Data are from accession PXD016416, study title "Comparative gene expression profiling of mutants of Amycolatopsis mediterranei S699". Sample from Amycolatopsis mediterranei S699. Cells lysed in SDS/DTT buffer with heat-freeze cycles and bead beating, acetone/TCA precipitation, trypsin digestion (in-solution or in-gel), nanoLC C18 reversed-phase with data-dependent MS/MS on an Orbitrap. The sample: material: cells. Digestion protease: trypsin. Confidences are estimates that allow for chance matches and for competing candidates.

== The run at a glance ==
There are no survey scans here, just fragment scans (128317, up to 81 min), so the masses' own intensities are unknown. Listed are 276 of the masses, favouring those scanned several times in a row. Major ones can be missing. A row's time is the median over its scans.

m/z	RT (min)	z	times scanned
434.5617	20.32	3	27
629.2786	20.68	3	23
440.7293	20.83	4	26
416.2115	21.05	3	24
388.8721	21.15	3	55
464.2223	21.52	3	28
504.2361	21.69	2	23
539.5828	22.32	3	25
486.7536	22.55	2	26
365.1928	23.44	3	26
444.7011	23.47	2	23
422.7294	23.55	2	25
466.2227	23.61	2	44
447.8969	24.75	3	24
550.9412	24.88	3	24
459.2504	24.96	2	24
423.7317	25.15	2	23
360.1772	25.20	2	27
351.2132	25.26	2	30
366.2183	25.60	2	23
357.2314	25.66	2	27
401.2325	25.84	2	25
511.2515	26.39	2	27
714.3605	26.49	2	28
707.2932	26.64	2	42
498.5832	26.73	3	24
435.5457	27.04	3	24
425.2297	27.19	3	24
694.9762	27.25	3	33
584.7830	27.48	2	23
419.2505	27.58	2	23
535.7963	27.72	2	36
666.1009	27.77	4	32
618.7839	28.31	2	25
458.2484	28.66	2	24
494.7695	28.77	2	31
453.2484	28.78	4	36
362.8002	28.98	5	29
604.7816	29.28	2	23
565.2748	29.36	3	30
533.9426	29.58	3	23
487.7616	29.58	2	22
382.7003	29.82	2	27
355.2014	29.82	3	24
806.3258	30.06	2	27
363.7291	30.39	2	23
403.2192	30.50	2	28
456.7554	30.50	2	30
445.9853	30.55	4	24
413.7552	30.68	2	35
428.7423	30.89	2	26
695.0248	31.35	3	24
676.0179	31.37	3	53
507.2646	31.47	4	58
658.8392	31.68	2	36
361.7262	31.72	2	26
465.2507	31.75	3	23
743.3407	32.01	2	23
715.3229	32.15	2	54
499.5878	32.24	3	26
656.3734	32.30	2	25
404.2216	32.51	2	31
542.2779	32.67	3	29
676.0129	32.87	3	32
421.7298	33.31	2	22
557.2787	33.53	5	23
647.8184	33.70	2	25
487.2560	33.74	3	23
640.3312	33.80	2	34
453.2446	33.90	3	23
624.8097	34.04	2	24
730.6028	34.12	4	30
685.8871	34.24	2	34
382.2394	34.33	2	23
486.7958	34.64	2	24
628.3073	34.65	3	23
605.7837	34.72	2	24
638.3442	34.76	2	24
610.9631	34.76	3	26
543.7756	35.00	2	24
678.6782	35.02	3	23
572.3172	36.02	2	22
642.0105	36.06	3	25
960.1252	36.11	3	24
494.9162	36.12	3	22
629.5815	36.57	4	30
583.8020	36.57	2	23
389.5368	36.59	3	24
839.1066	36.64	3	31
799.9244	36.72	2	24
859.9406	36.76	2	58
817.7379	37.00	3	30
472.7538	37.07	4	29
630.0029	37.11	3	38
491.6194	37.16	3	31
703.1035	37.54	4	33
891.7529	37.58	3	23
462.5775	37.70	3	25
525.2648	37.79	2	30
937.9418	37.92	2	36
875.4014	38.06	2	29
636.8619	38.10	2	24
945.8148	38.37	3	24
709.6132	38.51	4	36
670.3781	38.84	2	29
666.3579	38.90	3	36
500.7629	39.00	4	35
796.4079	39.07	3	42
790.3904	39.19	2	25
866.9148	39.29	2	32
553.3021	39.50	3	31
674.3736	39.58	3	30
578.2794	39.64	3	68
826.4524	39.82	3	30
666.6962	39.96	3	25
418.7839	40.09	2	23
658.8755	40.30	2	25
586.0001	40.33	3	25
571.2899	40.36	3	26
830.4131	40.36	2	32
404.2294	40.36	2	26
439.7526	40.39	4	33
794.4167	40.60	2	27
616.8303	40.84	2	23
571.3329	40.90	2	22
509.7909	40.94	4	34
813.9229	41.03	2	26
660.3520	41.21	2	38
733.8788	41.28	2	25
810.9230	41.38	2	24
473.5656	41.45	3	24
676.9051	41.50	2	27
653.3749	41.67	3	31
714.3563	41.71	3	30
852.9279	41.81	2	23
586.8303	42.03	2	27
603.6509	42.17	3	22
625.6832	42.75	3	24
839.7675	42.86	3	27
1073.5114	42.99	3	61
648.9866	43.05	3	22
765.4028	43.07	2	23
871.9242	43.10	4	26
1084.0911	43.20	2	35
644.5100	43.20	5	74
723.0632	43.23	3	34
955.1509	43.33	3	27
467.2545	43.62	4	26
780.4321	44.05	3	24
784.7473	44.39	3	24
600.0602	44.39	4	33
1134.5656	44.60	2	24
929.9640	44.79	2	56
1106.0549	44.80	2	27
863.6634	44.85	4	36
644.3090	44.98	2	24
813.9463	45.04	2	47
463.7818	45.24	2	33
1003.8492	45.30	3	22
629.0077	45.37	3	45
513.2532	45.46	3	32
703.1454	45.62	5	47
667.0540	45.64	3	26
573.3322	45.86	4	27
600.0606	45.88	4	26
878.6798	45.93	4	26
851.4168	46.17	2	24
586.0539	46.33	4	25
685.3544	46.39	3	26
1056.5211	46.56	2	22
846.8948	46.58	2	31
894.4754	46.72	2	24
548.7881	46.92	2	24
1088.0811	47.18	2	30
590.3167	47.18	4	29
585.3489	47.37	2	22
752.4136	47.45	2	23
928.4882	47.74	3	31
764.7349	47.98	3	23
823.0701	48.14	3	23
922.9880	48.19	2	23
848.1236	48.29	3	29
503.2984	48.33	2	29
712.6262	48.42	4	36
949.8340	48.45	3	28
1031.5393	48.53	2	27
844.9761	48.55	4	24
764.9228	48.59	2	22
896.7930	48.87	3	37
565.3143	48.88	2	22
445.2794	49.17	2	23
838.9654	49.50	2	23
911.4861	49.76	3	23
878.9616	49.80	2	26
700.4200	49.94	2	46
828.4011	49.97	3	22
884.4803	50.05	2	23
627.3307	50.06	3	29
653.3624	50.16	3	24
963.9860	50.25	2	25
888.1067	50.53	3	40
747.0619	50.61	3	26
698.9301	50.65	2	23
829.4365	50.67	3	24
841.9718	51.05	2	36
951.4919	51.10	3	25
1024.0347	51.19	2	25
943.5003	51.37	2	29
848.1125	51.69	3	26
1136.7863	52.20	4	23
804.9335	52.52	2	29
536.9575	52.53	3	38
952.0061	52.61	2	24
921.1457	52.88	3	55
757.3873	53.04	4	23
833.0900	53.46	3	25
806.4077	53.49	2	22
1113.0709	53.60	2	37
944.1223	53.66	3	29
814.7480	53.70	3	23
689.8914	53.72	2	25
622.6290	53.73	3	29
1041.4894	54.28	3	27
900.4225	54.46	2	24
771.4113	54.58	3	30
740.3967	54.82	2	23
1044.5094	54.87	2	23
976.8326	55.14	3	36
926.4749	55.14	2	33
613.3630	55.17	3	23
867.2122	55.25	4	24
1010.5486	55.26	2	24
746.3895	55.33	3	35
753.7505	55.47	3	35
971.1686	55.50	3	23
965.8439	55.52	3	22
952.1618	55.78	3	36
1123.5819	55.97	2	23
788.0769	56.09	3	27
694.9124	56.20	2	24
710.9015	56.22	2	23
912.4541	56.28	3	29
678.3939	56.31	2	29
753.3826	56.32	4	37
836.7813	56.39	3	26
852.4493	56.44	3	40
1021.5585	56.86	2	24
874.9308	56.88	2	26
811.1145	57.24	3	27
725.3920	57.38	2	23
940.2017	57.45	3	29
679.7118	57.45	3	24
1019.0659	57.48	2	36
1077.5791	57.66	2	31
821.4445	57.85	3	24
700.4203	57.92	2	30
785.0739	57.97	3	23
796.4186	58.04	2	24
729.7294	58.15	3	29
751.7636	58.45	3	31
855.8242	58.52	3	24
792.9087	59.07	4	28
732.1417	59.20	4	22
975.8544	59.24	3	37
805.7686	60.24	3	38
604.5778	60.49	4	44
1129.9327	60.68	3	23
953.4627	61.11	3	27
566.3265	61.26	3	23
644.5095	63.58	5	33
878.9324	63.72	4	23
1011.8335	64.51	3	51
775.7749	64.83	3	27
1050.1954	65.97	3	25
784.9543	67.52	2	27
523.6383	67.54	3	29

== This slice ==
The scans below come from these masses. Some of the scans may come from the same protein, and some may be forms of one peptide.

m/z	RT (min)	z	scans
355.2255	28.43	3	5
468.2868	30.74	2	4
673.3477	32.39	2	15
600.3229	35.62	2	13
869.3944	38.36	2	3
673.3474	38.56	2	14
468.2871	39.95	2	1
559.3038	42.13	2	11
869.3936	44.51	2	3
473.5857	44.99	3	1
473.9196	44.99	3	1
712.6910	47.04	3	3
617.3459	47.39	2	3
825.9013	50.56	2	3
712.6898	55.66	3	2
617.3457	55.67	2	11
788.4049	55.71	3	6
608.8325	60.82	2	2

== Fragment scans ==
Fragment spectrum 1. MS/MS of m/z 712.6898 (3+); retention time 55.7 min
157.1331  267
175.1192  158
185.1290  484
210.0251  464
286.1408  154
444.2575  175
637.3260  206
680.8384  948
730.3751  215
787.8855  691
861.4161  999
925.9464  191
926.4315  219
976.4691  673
Annotated peaks:
- y15++, 861.4161
- y12++, 680.8384
- y14++, 787.8855
- y17++, 976.4691
- b2, 185.1290
- a2, 157.1331
- y13++, 730.3751
- y11++, 637.3260
- y16++, 925.9464
- y7++, 444.2575
- y1, 175.1192
Best match: LATEFDVSAEADNLRDTIR 0.99

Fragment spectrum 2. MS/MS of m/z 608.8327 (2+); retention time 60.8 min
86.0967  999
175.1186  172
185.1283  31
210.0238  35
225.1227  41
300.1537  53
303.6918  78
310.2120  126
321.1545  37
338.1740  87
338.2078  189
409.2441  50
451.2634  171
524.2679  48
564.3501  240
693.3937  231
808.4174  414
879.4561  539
Annotated peaks:
- imm. L/I, 86.0967
- y7, 879.4561
- y6, 808.4174
- y4, 564.3501
- y5, 693.3937
- b3, 338.2078
- y1, 175.1186
- y3, 451.2634
- a3, 310.2120
- int(IAD), 300.1537
- b4, 409.2441
- b5, 524.2679
- b2, 225.1227
- y2-NH3, 321.1545
- int(IA), 185.1283
Best match: (pyro)-QLIADELLYR 0.99

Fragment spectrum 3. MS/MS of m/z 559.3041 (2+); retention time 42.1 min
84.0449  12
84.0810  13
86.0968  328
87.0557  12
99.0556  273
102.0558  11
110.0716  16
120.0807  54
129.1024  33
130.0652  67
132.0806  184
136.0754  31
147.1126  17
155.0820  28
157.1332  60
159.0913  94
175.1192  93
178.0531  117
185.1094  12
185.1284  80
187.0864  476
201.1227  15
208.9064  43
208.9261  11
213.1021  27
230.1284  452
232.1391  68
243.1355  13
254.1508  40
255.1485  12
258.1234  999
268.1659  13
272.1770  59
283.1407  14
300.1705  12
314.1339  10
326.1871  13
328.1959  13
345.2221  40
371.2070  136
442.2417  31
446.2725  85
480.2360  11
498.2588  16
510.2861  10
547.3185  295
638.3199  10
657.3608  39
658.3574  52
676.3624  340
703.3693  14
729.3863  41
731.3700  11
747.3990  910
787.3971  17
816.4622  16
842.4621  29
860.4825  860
Annotated peaks:
- b2, 258.1234
- y7, 747.3990
- y8, 860.4825
- a2, 230.1284
- y6, 676.3624
- imm. L/I, 86.0968
- y5, 547.3185
- b3, 371.2070
- imm. W, 159.0913
- y1, 175.1192
- y4, 446.2725
- int(LA), 185.1284
- y2, 232.1391
- int(LA-CO), 157.1332
- int(WL-CO), 272.1770
- y6-H2O, 658.3574
- y7-H2O, 729.3863
- y3, 345.2221
- b4, 442.2417
- y3-NH3, 328.1959
- int(WL), 300.1705
- imm. E-H2O, 84.0449
- imm. E, 102.0558
Best match: AWLAETTLGR 0.99

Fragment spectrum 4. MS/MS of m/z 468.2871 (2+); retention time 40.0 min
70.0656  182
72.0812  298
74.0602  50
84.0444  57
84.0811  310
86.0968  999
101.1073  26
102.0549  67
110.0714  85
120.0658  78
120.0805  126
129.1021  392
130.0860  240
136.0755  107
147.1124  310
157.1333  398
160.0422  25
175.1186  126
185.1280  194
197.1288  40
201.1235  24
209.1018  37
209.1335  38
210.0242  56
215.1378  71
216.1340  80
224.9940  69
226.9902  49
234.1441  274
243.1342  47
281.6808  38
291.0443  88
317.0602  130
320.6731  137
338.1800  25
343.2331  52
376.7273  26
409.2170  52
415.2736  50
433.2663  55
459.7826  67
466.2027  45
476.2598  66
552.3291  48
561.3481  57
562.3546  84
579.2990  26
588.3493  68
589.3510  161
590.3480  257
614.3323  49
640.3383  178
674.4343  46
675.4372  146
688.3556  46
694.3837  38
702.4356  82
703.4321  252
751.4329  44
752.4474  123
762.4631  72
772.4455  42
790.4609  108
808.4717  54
Annotated peaks:
- imm. L/I, 86.0968
- a2, 157.1333
- y1-H2O, 129.1021
- imm. K-NH3, 84.0811
- y1, 147.1124
- imm. V, 72.0812
- y1-NH3, 130.0860
- b2, 185.1280
- imm. P, 70.0656
- imm. H, 110.0714
- prec-NH3++, 459.7826
- int(SLHA), 409.2170
- y3, 343.2331
- y7, 751.4329
- imm. K, 101.1073
- int(SLH), 338.1800
Best match: ALSLHAPVK 0.85

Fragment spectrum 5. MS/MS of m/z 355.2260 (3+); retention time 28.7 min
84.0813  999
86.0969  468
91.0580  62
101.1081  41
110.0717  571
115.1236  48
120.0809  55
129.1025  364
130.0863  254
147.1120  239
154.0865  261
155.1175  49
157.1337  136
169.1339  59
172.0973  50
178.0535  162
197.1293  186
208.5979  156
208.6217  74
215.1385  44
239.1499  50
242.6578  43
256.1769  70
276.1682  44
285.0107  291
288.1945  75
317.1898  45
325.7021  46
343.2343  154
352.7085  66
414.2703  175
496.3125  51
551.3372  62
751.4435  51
Against scan 4, the neutral mass is about 128.10 Da heavier. Shared peaks include scan 4's y1, y3 and y7.
Annotated peaks:
- imm. K-NH3, 84.0813
- imm. H, 110.0717
- imm. L/I, 86.0969
- y1-H2O, 129.1025
- y1-NH3, 130.0863
- y1, 147.1120
- int(PV), 197.1293
- y4, 414.2703
- y3, 343.2343
- b7-NH3++, 352.7085
- int(PV-CO), 169.1339
- b5-NH3, 496.3125
- y7, 751.4435
- b6++, 325.7021
- b6-NH3++, 317.1898
- y5++, 276.1682
- a1, 101.1081
Best match: KALSLHAPVK 0.99

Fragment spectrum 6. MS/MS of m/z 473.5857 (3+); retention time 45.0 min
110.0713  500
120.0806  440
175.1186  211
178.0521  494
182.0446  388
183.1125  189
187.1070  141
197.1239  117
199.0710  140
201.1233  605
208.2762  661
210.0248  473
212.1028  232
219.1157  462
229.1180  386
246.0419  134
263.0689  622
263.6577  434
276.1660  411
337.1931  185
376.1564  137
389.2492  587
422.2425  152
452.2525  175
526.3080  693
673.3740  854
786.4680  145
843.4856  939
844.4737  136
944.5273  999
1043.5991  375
Annotated peaks:
- y8, 944.5273
- y7, 843.4856
- y5, 673.3740
- y4, 526.3080
- int(DM(ox)), 263.0689
- a2, 201.1233
- y3, 389.2492
- imm. H, 110.0713
- imm. F, 120.0806
- y4++, 263.6577
- y2, 276.1660
- b2, 229.1180
- y9, 1043.5991
- y1, 175.1186
- y5++, 337.1931
- prec-CH4SO+++, 452.2525
- y7++, 422.2425
- y6, 786.4680
- b3, 376.1564
Best match: LDM(ox)VTGLFHLTR 0.99

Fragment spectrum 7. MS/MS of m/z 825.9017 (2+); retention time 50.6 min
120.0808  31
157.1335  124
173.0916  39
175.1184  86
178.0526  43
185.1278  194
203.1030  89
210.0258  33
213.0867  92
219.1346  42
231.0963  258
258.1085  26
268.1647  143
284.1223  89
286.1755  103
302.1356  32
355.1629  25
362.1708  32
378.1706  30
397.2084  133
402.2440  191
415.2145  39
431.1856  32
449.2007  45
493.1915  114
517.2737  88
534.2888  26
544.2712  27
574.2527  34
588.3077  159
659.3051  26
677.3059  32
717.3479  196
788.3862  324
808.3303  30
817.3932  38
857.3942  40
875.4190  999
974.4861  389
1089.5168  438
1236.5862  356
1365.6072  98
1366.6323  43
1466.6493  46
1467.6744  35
Annotated peaks:
- y8, 875.4190
- y10, 1089.5168
- y9, 974.4861
- y11, 1236.5862
- y7, 788.3862
- int(TE), 231.0963
- y6, 717.3479
- b2, 185.1278
- y3, 402.2440
- y5, 588.3077
- b3-H2O, 268.1647
- b4-H2O, 397.2084
- a2, 157.1335
- int(TEFD), 493.1915
- b3, 286.1755
- y12, 1365.6072
- int(TE-H2O), 213.0867
- int(ATE-H2O), 284.1223
- int(TE-CO), 203.1030
- y4, 517.2737
- y1, 175.1184
- y13, 1466.6493
- int(ATEF), 449.2007
- b4, 415.2145
- int(AT), 173.0916
- prec-NH3++, 817.3932
- int(ATE), 302.1356
- b6, 677.3059
- int(FDV), 362.1708
- imm. F, 120.0808
- b5-H2O, 544.2712
- b6-H2O, 659.3051
Best match: LATEFDVSAEADNLR 0.99

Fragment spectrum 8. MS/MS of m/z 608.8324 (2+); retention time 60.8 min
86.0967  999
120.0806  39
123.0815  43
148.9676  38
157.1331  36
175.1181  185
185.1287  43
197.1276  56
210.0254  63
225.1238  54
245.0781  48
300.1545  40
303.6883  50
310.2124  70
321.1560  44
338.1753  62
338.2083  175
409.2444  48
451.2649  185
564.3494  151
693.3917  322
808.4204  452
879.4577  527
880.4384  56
Same precursor as scan 2 and at about the same time. Recurring here: that scan's b3, b4, y1, y3, y4, y5, y6 and y7.
Annotated peaks:
- imm. L/I, 86.0967
- y7, 879.4577
- y6, 808.4204
- y5, 693.3917
- y3, 451.2649
- y1, 175.1181
- b3, 338.2083
- y4, 564.3494
- a3, 310.2124
- a2, 197.1276
- b2, 225.1238
- int(DE), 245.0781
- b4, 409.2444
- y2-NH3, 321.1560
- int(IA), 185.1287
- int(IAD), 300.1545
- int(IA-CO), 157.1331
Best match: (pyro)-QLIADELLYR 0.99

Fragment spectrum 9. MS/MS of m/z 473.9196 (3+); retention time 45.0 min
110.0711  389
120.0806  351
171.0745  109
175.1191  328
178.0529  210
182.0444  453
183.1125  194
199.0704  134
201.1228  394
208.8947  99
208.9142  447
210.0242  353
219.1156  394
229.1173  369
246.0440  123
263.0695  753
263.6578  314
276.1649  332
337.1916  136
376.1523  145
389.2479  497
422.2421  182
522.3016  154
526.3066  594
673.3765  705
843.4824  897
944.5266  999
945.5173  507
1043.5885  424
Annotated peaks:
- y8, 944.5266
- y7, 843.4824
- int(DM(ox)), 263.0695
- y5, 673.3765
- y4, 526.3066
- y3, 389.2479
- y9, 1043.5885
- a2, 201.1228
- imm. H, 110.0711
- b2, 229.1173
- imm. F, 120.0806
- y2, 276.1649
- y1, 175.1191
- y4++, 263.6578
- y7++, 422.2421
- y9++, 522.3016
- b3, 376.1523
- y5++, 337.1916
Best match: LDM(ox)VTGLFHLTR picked at isotope +1 0.99

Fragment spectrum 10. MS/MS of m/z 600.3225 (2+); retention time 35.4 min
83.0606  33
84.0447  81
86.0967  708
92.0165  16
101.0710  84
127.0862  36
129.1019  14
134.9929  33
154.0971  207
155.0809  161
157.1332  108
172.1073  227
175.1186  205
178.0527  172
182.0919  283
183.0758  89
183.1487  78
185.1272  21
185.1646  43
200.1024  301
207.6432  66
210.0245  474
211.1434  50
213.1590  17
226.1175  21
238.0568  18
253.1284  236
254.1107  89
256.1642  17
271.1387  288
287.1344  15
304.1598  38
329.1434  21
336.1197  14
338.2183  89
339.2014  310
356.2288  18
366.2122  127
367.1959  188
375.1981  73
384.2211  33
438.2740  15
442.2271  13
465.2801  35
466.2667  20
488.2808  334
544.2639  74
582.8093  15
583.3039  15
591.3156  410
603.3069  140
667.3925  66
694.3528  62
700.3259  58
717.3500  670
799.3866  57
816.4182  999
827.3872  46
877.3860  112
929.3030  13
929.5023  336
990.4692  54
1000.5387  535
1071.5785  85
Annotated peaks:
- y7, 816.4182
- imm. L/I, 86.0967
- y6, 717.3500
- y9, 1000.5387
- prec-H2O++, 591.3156
- y8, 929.5023
- y4, 488.2808
- b2, 200.1024
- b3, 271.1387
- b2-H2O, 182.0919
- b3-H2O, 253.1284
- a2, 172.1073
- y1, 175.1186
- b4-NH3, 367.1959
- y5, 603.3069
- b4-H2O, 366.2122
- int(AI-CO), 157.1332
- b2-NH3, 183.0758
- b3-NH3, 254.1107
- y10, 1071.5785
- a1, 101.0710
- imm. E-H2O, 84.0447
- y3, 375.1981
- b7-H2O, 694.3528
- y6-NH3, 700.3259
- y7-NH3, 799.3866
- int(IV-CO), 185.1646
- y2, 304.1598
- b5-H2O, 465.2801
- b4, 384.2211
- int(VND), 329.1434
- int(AI), 185.1272
- b5-NH3, 466.2667
- a4, 356.2288
- int(AAI), 256.1642
- int(IV), 213.1590
- y2-NH3, 287.1344
- int(IVND), 442.2271
Best match: QAAIVNDLAER 0.99

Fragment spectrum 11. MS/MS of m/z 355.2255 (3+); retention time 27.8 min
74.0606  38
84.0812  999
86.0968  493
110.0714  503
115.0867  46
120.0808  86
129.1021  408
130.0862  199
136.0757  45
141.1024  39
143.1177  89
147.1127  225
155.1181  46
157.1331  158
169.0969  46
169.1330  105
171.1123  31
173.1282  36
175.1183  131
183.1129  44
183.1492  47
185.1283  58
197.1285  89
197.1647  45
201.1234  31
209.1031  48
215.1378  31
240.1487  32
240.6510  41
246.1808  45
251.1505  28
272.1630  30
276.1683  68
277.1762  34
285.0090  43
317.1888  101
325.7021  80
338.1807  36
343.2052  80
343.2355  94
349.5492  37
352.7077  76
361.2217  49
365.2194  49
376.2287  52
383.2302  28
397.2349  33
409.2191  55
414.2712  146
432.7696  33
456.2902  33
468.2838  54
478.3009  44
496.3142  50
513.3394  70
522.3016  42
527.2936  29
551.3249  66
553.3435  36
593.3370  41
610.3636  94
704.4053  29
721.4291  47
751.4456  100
The same precursor as scan 5. The peaks in common include that scan's b6++, y1, y3, y4, y5++ and y7.
Annotated peaks:
- imm. K-NH3, 84.0812
- imm. H, 110.0714
- imm. L/I, 86.0968
- y1-H2O, 129.1021
- y1, 147.1127
- y1-NH3, 130.0862
- int(AL-CO), 157.1331
- y4, 414.2712
- int(PV-CO), 169.1330
- b6-NH3++, 317.1888
- y7, 751.4456
- y3, 343.2355
- int(PV), 197.1285
- b6++, 325.7021
- b7-NH3++, 352.7077
- b5, 513.3394
- y5++, 276.1683
- y5, 551.3249
- int(AL), 185.1283
- int(SLHA), 409.2191
- y9++, 468.2838
- y7++, 376.2287
- b5-NH3, 496.3142
- b7++, 361.2217
- int(HA), 209.1031
- b7, 721.4291
- int(AP), 169.0969
- y2, 246.1808
- b2-NH3, 183.1129
- int(AP-CO), 141.1024
- y1++, 74.0606
- prec-NH3+++, 349.5492
- int(LS-CO), 173.1282
- int(SLH), 338.1807
- y8++, 432.7696
- int(LS), 201.1234
- int(ALS), 272.1630
- b7-NH3, 704.4053
- b4-NH3, 383.2302
- int(LH), 251.1505
Best match: KALSLHAPVK 0.99

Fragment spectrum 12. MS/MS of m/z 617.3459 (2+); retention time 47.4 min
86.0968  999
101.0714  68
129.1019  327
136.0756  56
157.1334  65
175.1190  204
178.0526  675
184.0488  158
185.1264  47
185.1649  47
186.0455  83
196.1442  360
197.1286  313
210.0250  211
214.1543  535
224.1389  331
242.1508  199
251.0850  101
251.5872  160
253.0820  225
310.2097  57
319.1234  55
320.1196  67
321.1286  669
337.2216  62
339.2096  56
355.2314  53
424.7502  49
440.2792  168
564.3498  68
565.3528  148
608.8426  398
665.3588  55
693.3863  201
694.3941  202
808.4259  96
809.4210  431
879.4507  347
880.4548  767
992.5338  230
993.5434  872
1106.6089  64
Relative to scan 2, the neutral mass is about 17.03 Da heavier. The peaks in common include that scan's y1, y4, y5, y6 and y7. Moved by the same mass: that scan's b2 to 242.1508, b3 to 355.2314.
Annotated peaks:
- imm. L/I, 86.0968
- a2, 214.1543
- prec-NH3++, 608.8426
- y7, 879.4507
- b2-H2O, 224.1389
- y8, 992.5338
- y1, 175.1190
- y5, 693.3863
- b2, 242.1508
- y6, 808.4259
- y4, 564.3498
- a1, 101.0714
- b3-H2O, 337.2216
- imm. Y, 136.0756
- b3, 355.2314
Best match: QLIADELLYR 0.99

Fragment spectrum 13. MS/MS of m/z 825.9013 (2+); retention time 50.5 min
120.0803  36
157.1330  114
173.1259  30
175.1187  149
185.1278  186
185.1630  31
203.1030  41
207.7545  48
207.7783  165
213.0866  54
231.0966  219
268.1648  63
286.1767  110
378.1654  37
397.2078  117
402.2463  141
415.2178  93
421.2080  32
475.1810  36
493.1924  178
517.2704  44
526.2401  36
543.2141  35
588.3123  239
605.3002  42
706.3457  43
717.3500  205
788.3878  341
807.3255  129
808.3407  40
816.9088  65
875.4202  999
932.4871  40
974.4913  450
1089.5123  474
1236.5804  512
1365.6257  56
The same precursor as scan 7 and at about the same time. Recurring here: that scan's y5, y6, y7, y8, y9, y10, y11 and y12.
Annotated peaks:
- y8, 875.4202
- y11, 1236.5804
- y10, 1089.5123
- y9, 974.4913
- y7, 788.3878
- y5, 588.3123
- int(TE), 231.0966
- y6, 717.3500
- b2, 185.1278
- int(TEFD), 493.1924
- y1, 175.1187
- y3, 402.2463
- b4-H2O, 397.2078
- a2, 157.1330
- b3, 286.1767
- b4, 415.2178
- b3-H2O, 268.1648
- y12, 1365.6257
- int(TE-H2O), 213.0866
- y4, 517.2704
- int(TE-CO), 203.1030
- int(TEF), 378.1654
- imm. F, 120.0803
Best match: LATEFDVSAEADNLR 0.99

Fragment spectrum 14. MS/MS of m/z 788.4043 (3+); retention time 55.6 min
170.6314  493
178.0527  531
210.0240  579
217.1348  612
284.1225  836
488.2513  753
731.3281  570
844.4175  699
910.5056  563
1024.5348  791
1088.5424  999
Annotated peaks:
- y9, 1088.5424
- int(PAD), 284.1225
- y4, 488.2513
- y7, 844.4175
- y6, 731.3281
Best match: VLFNELLPADYPFINEPM(ox)PK 0.60

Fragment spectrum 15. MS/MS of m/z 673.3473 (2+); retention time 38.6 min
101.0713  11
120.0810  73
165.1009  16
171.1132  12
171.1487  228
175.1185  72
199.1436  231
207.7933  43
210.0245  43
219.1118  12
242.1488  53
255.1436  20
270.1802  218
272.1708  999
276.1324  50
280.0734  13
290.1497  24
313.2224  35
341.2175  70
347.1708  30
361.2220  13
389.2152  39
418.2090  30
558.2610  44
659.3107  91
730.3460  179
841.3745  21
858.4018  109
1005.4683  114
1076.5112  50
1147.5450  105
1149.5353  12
Annotated peaks:
- y2, 272.1708
- b2, 199.1436
- a2, 171.1487
- b3, 270.1802
- y7, 730.3460
- y9, 1005.4683
- y8, 858.4018
- y11, 1147.5450
- y6, 659.3107
- imm. F, 120.0810
- y1, 175.1185
- b4, 341.2175
- int(VAA), 242.1488
- y10, 1076.5112
- int(FQ), 276.1324
- y5, 558.2610
- int(VAAF), 389.2152
- a4, 313.2224
- int(AAFQ), 418.2090
- int(AFQ), 347.1708
- int(AAF), 290.1497
- y8-NH3, 841.3745
- y2-NH3, 255.1436
- int(VA), 171.1132
- int(AF), 219.1118
- imm. Q, 101.0713
Best match: VVAAFQATGNDPR 0.99

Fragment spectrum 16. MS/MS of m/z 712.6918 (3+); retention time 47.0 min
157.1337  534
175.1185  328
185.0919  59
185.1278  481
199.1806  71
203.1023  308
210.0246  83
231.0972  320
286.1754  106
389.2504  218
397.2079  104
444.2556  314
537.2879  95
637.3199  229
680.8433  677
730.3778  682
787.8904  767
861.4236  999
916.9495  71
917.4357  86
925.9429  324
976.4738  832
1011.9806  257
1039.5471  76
Same precursor as scan 1, but 9 min earlier. The peaks in common include that scan's y1, y7++, y12++, y13++, y14++, y15++, y16++ and y17++.
Annotated peaks:
- y15++, 861.4236
- y17++, 976.4738
- y14++, 787.8904
- y13++, 730.3778
- y12++, 680.8433
- a2, 157.1337
- b2, 185.1278
- y1, 175.1185
- y16++, 925.9429
- int(TE), 231.0972
- y7++, 444.2556
- int(TE-CO), 203.1023
- y18++, 1011.9806
- y3, 389.2504
- b3, 286.1754
- b4-H2O, 397.2079
- y9++, 537.2879
- y16-NH3++, 917.4357
Best match: LATEFDVSAEADNLRDTIR 0.99

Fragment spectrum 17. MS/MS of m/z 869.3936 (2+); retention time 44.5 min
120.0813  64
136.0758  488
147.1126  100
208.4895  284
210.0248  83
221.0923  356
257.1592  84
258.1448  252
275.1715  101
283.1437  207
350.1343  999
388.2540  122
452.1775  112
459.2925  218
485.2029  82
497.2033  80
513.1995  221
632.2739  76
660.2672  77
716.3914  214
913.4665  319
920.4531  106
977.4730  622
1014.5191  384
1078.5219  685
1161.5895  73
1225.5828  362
Annotated peaks:
- b3, 350.1343
- y11, 1078.5219
- y10, 977.4730
- imm. Y, 136.0758
- y11-CH4SO, 1014.5191
- y12, 1225.5828
- b2, 221.0923
- y2-NH3, 258.1448
- b4, 513.1995
- y4, 459.2925
- y7, 716.3914
- y3, 388.2540
- y9, 920.4531
- y2, 275.1715
- y1, 147.1126
- y2-H2O, 257.1592
- a4, 485.2029
- int(GEYF), 497.2033
- b5, 660.2672
- a5, 632.2739
- y12-CH4SO, 1161.5895
- imm. F, 120.0813
Best match: YGEYFTGGM(ox)GAEAIQK 0.99

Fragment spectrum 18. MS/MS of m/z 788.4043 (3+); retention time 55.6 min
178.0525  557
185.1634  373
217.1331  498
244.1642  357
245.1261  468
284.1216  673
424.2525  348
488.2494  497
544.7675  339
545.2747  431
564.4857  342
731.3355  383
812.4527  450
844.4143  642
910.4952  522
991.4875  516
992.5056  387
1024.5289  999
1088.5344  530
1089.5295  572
Annotated peaks:
- int(PAD), 284.1216
- y7, 844.4143
- y9 isotope, 1089.5295
- y9, 1088.5344
- y8, 991.4875
- int(PF-CO), 217.1331
- y4, 488.2494
- int(PF), 245.1261
- b7-NH3, 812.4527
- y6, 731.3355
- a2, 185.1634
- y2, 244.1642
- y4-CH4SO, 424.2525
- y9++, 544.7675
Best match: VLFNELLPADYPFINEPM(ox)PK 0.90

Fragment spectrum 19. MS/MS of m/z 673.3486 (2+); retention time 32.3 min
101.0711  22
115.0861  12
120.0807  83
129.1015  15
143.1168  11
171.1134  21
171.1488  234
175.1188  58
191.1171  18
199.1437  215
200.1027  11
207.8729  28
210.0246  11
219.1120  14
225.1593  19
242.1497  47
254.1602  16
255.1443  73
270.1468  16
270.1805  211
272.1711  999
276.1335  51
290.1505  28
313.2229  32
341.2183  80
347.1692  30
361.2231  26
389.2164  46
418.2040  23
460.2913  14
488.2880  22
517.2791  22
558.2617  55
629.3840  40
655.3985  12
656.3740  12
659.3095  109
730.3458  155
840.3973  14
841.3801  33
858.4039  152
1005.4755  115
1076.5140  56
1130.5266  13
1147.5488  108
Same precursor as scan 15, but 6 min earlier. The peaks in common include scan 15's y2, y5, y6, y7, y8, y9, y10 and y11.
Annotated peaks:
- y2, 272.1711
- a2, 171.1488
- b2, 199.1437
- b3, 270.1805
- y7, 730.3458
- y8, 858.4039
- y9, 1005.4755
- y6, 659.3095
- y11, 1147.5488
- imm. F, 120.0807
- b4, 341.2183
- y2-NH3, 255.1443
- y1, 175.1188
- y10, 1076.5140
- y5, 558.2617
- int(FQ), 276.1335
- int(VAA), 242.1497
- int(VAAF), 389.2164
- y8-NH3, 841.3801
- a4, 313.2229
- int(AFQ), 347.1692
- int(AAF), 290.1505
- b5, 488.2880
- imm. Q, 101.0711
- int(VA), 171.1134
- int(AF-CO), 191.1171
- y2-H2O, 254.1602
- int(AF), 219.1120
- a5, 460.2913
- y8-H2O, 840.3973
- y11-NH3, 1130.5266
- int(QA), 200.1027
- int(VA-CO), 143.1168
Best match: VVAAFQATGNDPR 0.99

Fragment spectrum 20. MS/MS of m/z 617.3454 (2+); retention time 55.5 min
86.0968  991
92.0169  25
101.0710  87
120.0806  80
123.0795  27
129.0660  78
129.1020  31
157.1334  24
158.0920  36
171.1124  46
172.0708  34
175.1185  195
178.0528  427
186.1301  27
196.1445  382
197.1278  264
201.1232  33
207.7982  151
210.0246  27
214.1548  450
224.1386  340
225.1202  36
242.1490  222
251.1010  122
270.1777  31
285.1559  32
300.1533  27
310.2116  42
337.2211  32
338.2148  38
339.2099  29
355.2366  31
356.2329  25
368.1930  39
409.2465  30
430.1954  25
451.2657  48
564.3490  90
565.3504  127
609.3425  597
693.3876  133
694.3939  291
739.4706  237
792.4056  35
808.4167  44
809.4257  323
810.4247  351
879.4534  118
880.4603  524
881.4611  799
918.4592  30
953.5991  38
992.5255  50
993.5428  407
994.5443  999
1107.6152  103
Same precursor as scan 12, but 8 min later. The peaks in common include that scan's b2, b3, y1, y4, y5, y6 and y7.
Annotated peaks:
- imm. L/I, 86.0968
- a2, 214.1548
- b2-H2O, 224.1386
- b2, 242.1490
- y1, 175.1185
- y5, 693.3876
- y7, 879.4534
- y4, 564.3490
- a1, 101.0710
- y3, 451.2657
- y6, 808.4167
- y1-NH3, 158.0920
- b2-NH3, 225.1202
- b3-H2O, 337.2211
- b3, 355.2366
- b4-NH3, 409.2465
- int(IAD), 300.1533
Best match: QLIADELLYR 0.99

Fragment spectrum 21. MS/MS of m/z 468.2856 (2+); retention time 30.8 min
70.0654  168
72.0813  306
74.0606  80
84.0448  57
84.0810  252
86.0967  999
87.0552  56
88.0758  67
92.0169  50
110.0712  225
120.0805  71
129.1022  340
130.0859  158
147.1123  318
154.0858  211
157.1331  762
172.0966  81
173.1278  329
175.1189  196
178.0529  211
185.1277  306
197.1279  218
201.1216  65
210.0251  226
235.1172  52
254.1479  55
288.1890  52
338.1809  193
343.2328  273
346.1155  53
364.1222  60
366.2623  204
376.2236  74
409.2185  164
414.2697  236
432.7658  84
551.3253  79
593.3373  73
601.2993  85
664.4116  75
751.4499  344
Same precursor as scan 4, but 9 min earlier. Shared peaks include scan 4's b2, y1, y3 and y7.
Annotated peaks:
- imm. L/I, 86.0967
- a2, 157.1331
- y7, 751.4499
- y1-H2O, 129.1022
- int(LS-CO), 173.1278
- y1, 147.1123
- b2, 185.1277
- imm. V, 72.0813
- y3, 343.2328
- imm. K-NH3, 84.0810
- y4, 414.2697
- imm. H, 110.0712
- int(PV), 197.1279
- int(SLH), 338.1809
- imm. P, 70.0654
- int(SLHA), 409.2185
- y1-NH3, 130.0859
- y8++, 432.7658
- y5, 551.3253
- y6, 664.4116
- y7++, 376.2236
- b6, 593.3373
- int(LS), 201.1216
- b3-H2O, 254.1479
Best match: ALSLHAPVK 0.99

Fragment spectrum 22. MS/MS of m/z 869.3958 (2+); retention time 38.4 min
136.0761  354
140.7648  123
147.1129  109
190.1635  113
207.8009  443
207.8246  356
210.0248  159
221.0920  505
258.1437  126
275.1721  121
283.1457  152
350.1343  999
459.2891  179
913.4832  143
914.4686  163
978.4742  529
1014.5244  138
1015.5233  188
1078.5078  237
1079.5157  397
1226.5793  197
Same precursor as scan 17, but 6 min earlier. Shared peaks include scan 17's b2, b3, y1, y2, y4 and y11.
Annotated peaks:
- b3, 350.1343
- b2, 221.0920
- imm. Y, 136.0761
- y11, 1078.5078
- y4, 459.2891
- y11-CH4SO, 1014.5244
- y2-NH3, 258.1437
- y2, 275.1721
- y1, 147.1129
Best match: YGEYFTGGM(ox)GAEAIQK 0.90

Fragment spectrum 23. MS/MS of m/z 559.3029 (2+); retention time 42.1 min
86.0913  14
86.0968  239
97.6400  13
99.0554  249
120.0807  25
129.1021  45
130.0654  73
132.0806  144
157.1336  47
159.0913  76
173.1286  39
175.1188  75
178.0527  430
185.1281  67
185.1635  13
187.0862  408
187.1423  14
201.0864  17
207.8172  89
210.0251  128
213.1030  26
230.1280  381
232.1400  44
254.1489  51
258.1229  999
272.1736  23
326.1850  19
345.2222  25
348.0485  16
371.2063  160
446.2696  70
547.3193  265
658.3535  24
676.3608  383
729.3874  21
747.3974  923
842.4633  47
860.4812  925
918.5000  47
The same precursor as scan 3 and at about the same time. The peaks in common include that scan's y1, y2, y3, y4, y5, y6, y7 and y8.
Annotated peaks:
- b2, 258.1229
- y8, 860.4812
- y7, 747.3974
- y6, 676.3608
- a2, 230.1280
- y5, 547.3193
- imm. L/I, 86.0968
- b3, 371.2063
- imm. W, 159.0913
- y1, 175.1188
- y4, 446.2696
- int(LA), 185.1281
- int(LA-CO), 157.1336
- y8-H2O, 842.4633
- y2, 232.1400
- y3, 345.2222
- y6-H2O, 658.3535
- y7-H2O, 729.3874
- int(AE), 201.0864
Best match: AWLAETTLGR 0.99

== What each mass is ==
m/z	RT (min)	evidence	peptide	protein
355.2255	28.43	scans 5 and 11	KALSLHAPVK	rpoC
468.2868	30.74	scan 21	ALSLHAPVK	rpoC
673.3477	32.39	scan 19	VVAAFQATGNDPR	rpoC
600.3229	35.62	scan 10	QAAIVNDLAER	rpoC
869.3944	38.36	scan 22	YGEYFTGGM(ox)GAEAIQK	rpoC
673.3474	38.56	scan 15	VVAAFQATGNDPR	rpoC
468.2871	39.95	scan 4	ALSLHAPVK	rpoC
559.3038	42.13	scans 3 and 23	AWLAETTLGR	rpoC
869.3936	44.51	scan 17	YGEYFTGGM(ox)GAEAIQK	rpoC
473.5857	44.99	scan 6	LDM(ox)VTGLFHLTR	rpoC
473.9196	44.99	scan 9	LDM(ox)VTGLFHLTR picked at isotope +1	rpoC
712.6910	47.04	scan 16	LATEFDVSAEADNLRDTIR	rpoC
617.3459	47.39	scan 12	QLIADELLYR	rpoC
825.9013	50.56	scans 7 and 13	LATEFDVSAEADNLR	rpoC
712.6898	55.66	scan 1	LATEFDVSAEADNLRDTIR	rpoC
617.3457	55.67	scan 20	QLIADELLYR	rpoC
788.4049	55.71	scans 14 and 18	VLFNELLPADYPFINEPM(ox)PK	rpoC
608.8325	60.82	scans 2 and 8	(pyro)-QLIADELLYR	rpoC

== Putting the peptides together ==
- Scans 1, 2, 3, 4, 5, 6, 7, 8, 9, 10, 11, 12, 13, 15, 16, 17, 18, 19, 20, 21, 22 and 23: 11 peptides of DNA-directed RNA polymerase subunit beta' (rpoC, A0A9R0U633). These scans cover residues 233-242, 248-282, 298-310, 579-590, 615-624, 650-679 and 682-692 of its 1303 residues. Scan 14 may belong here too.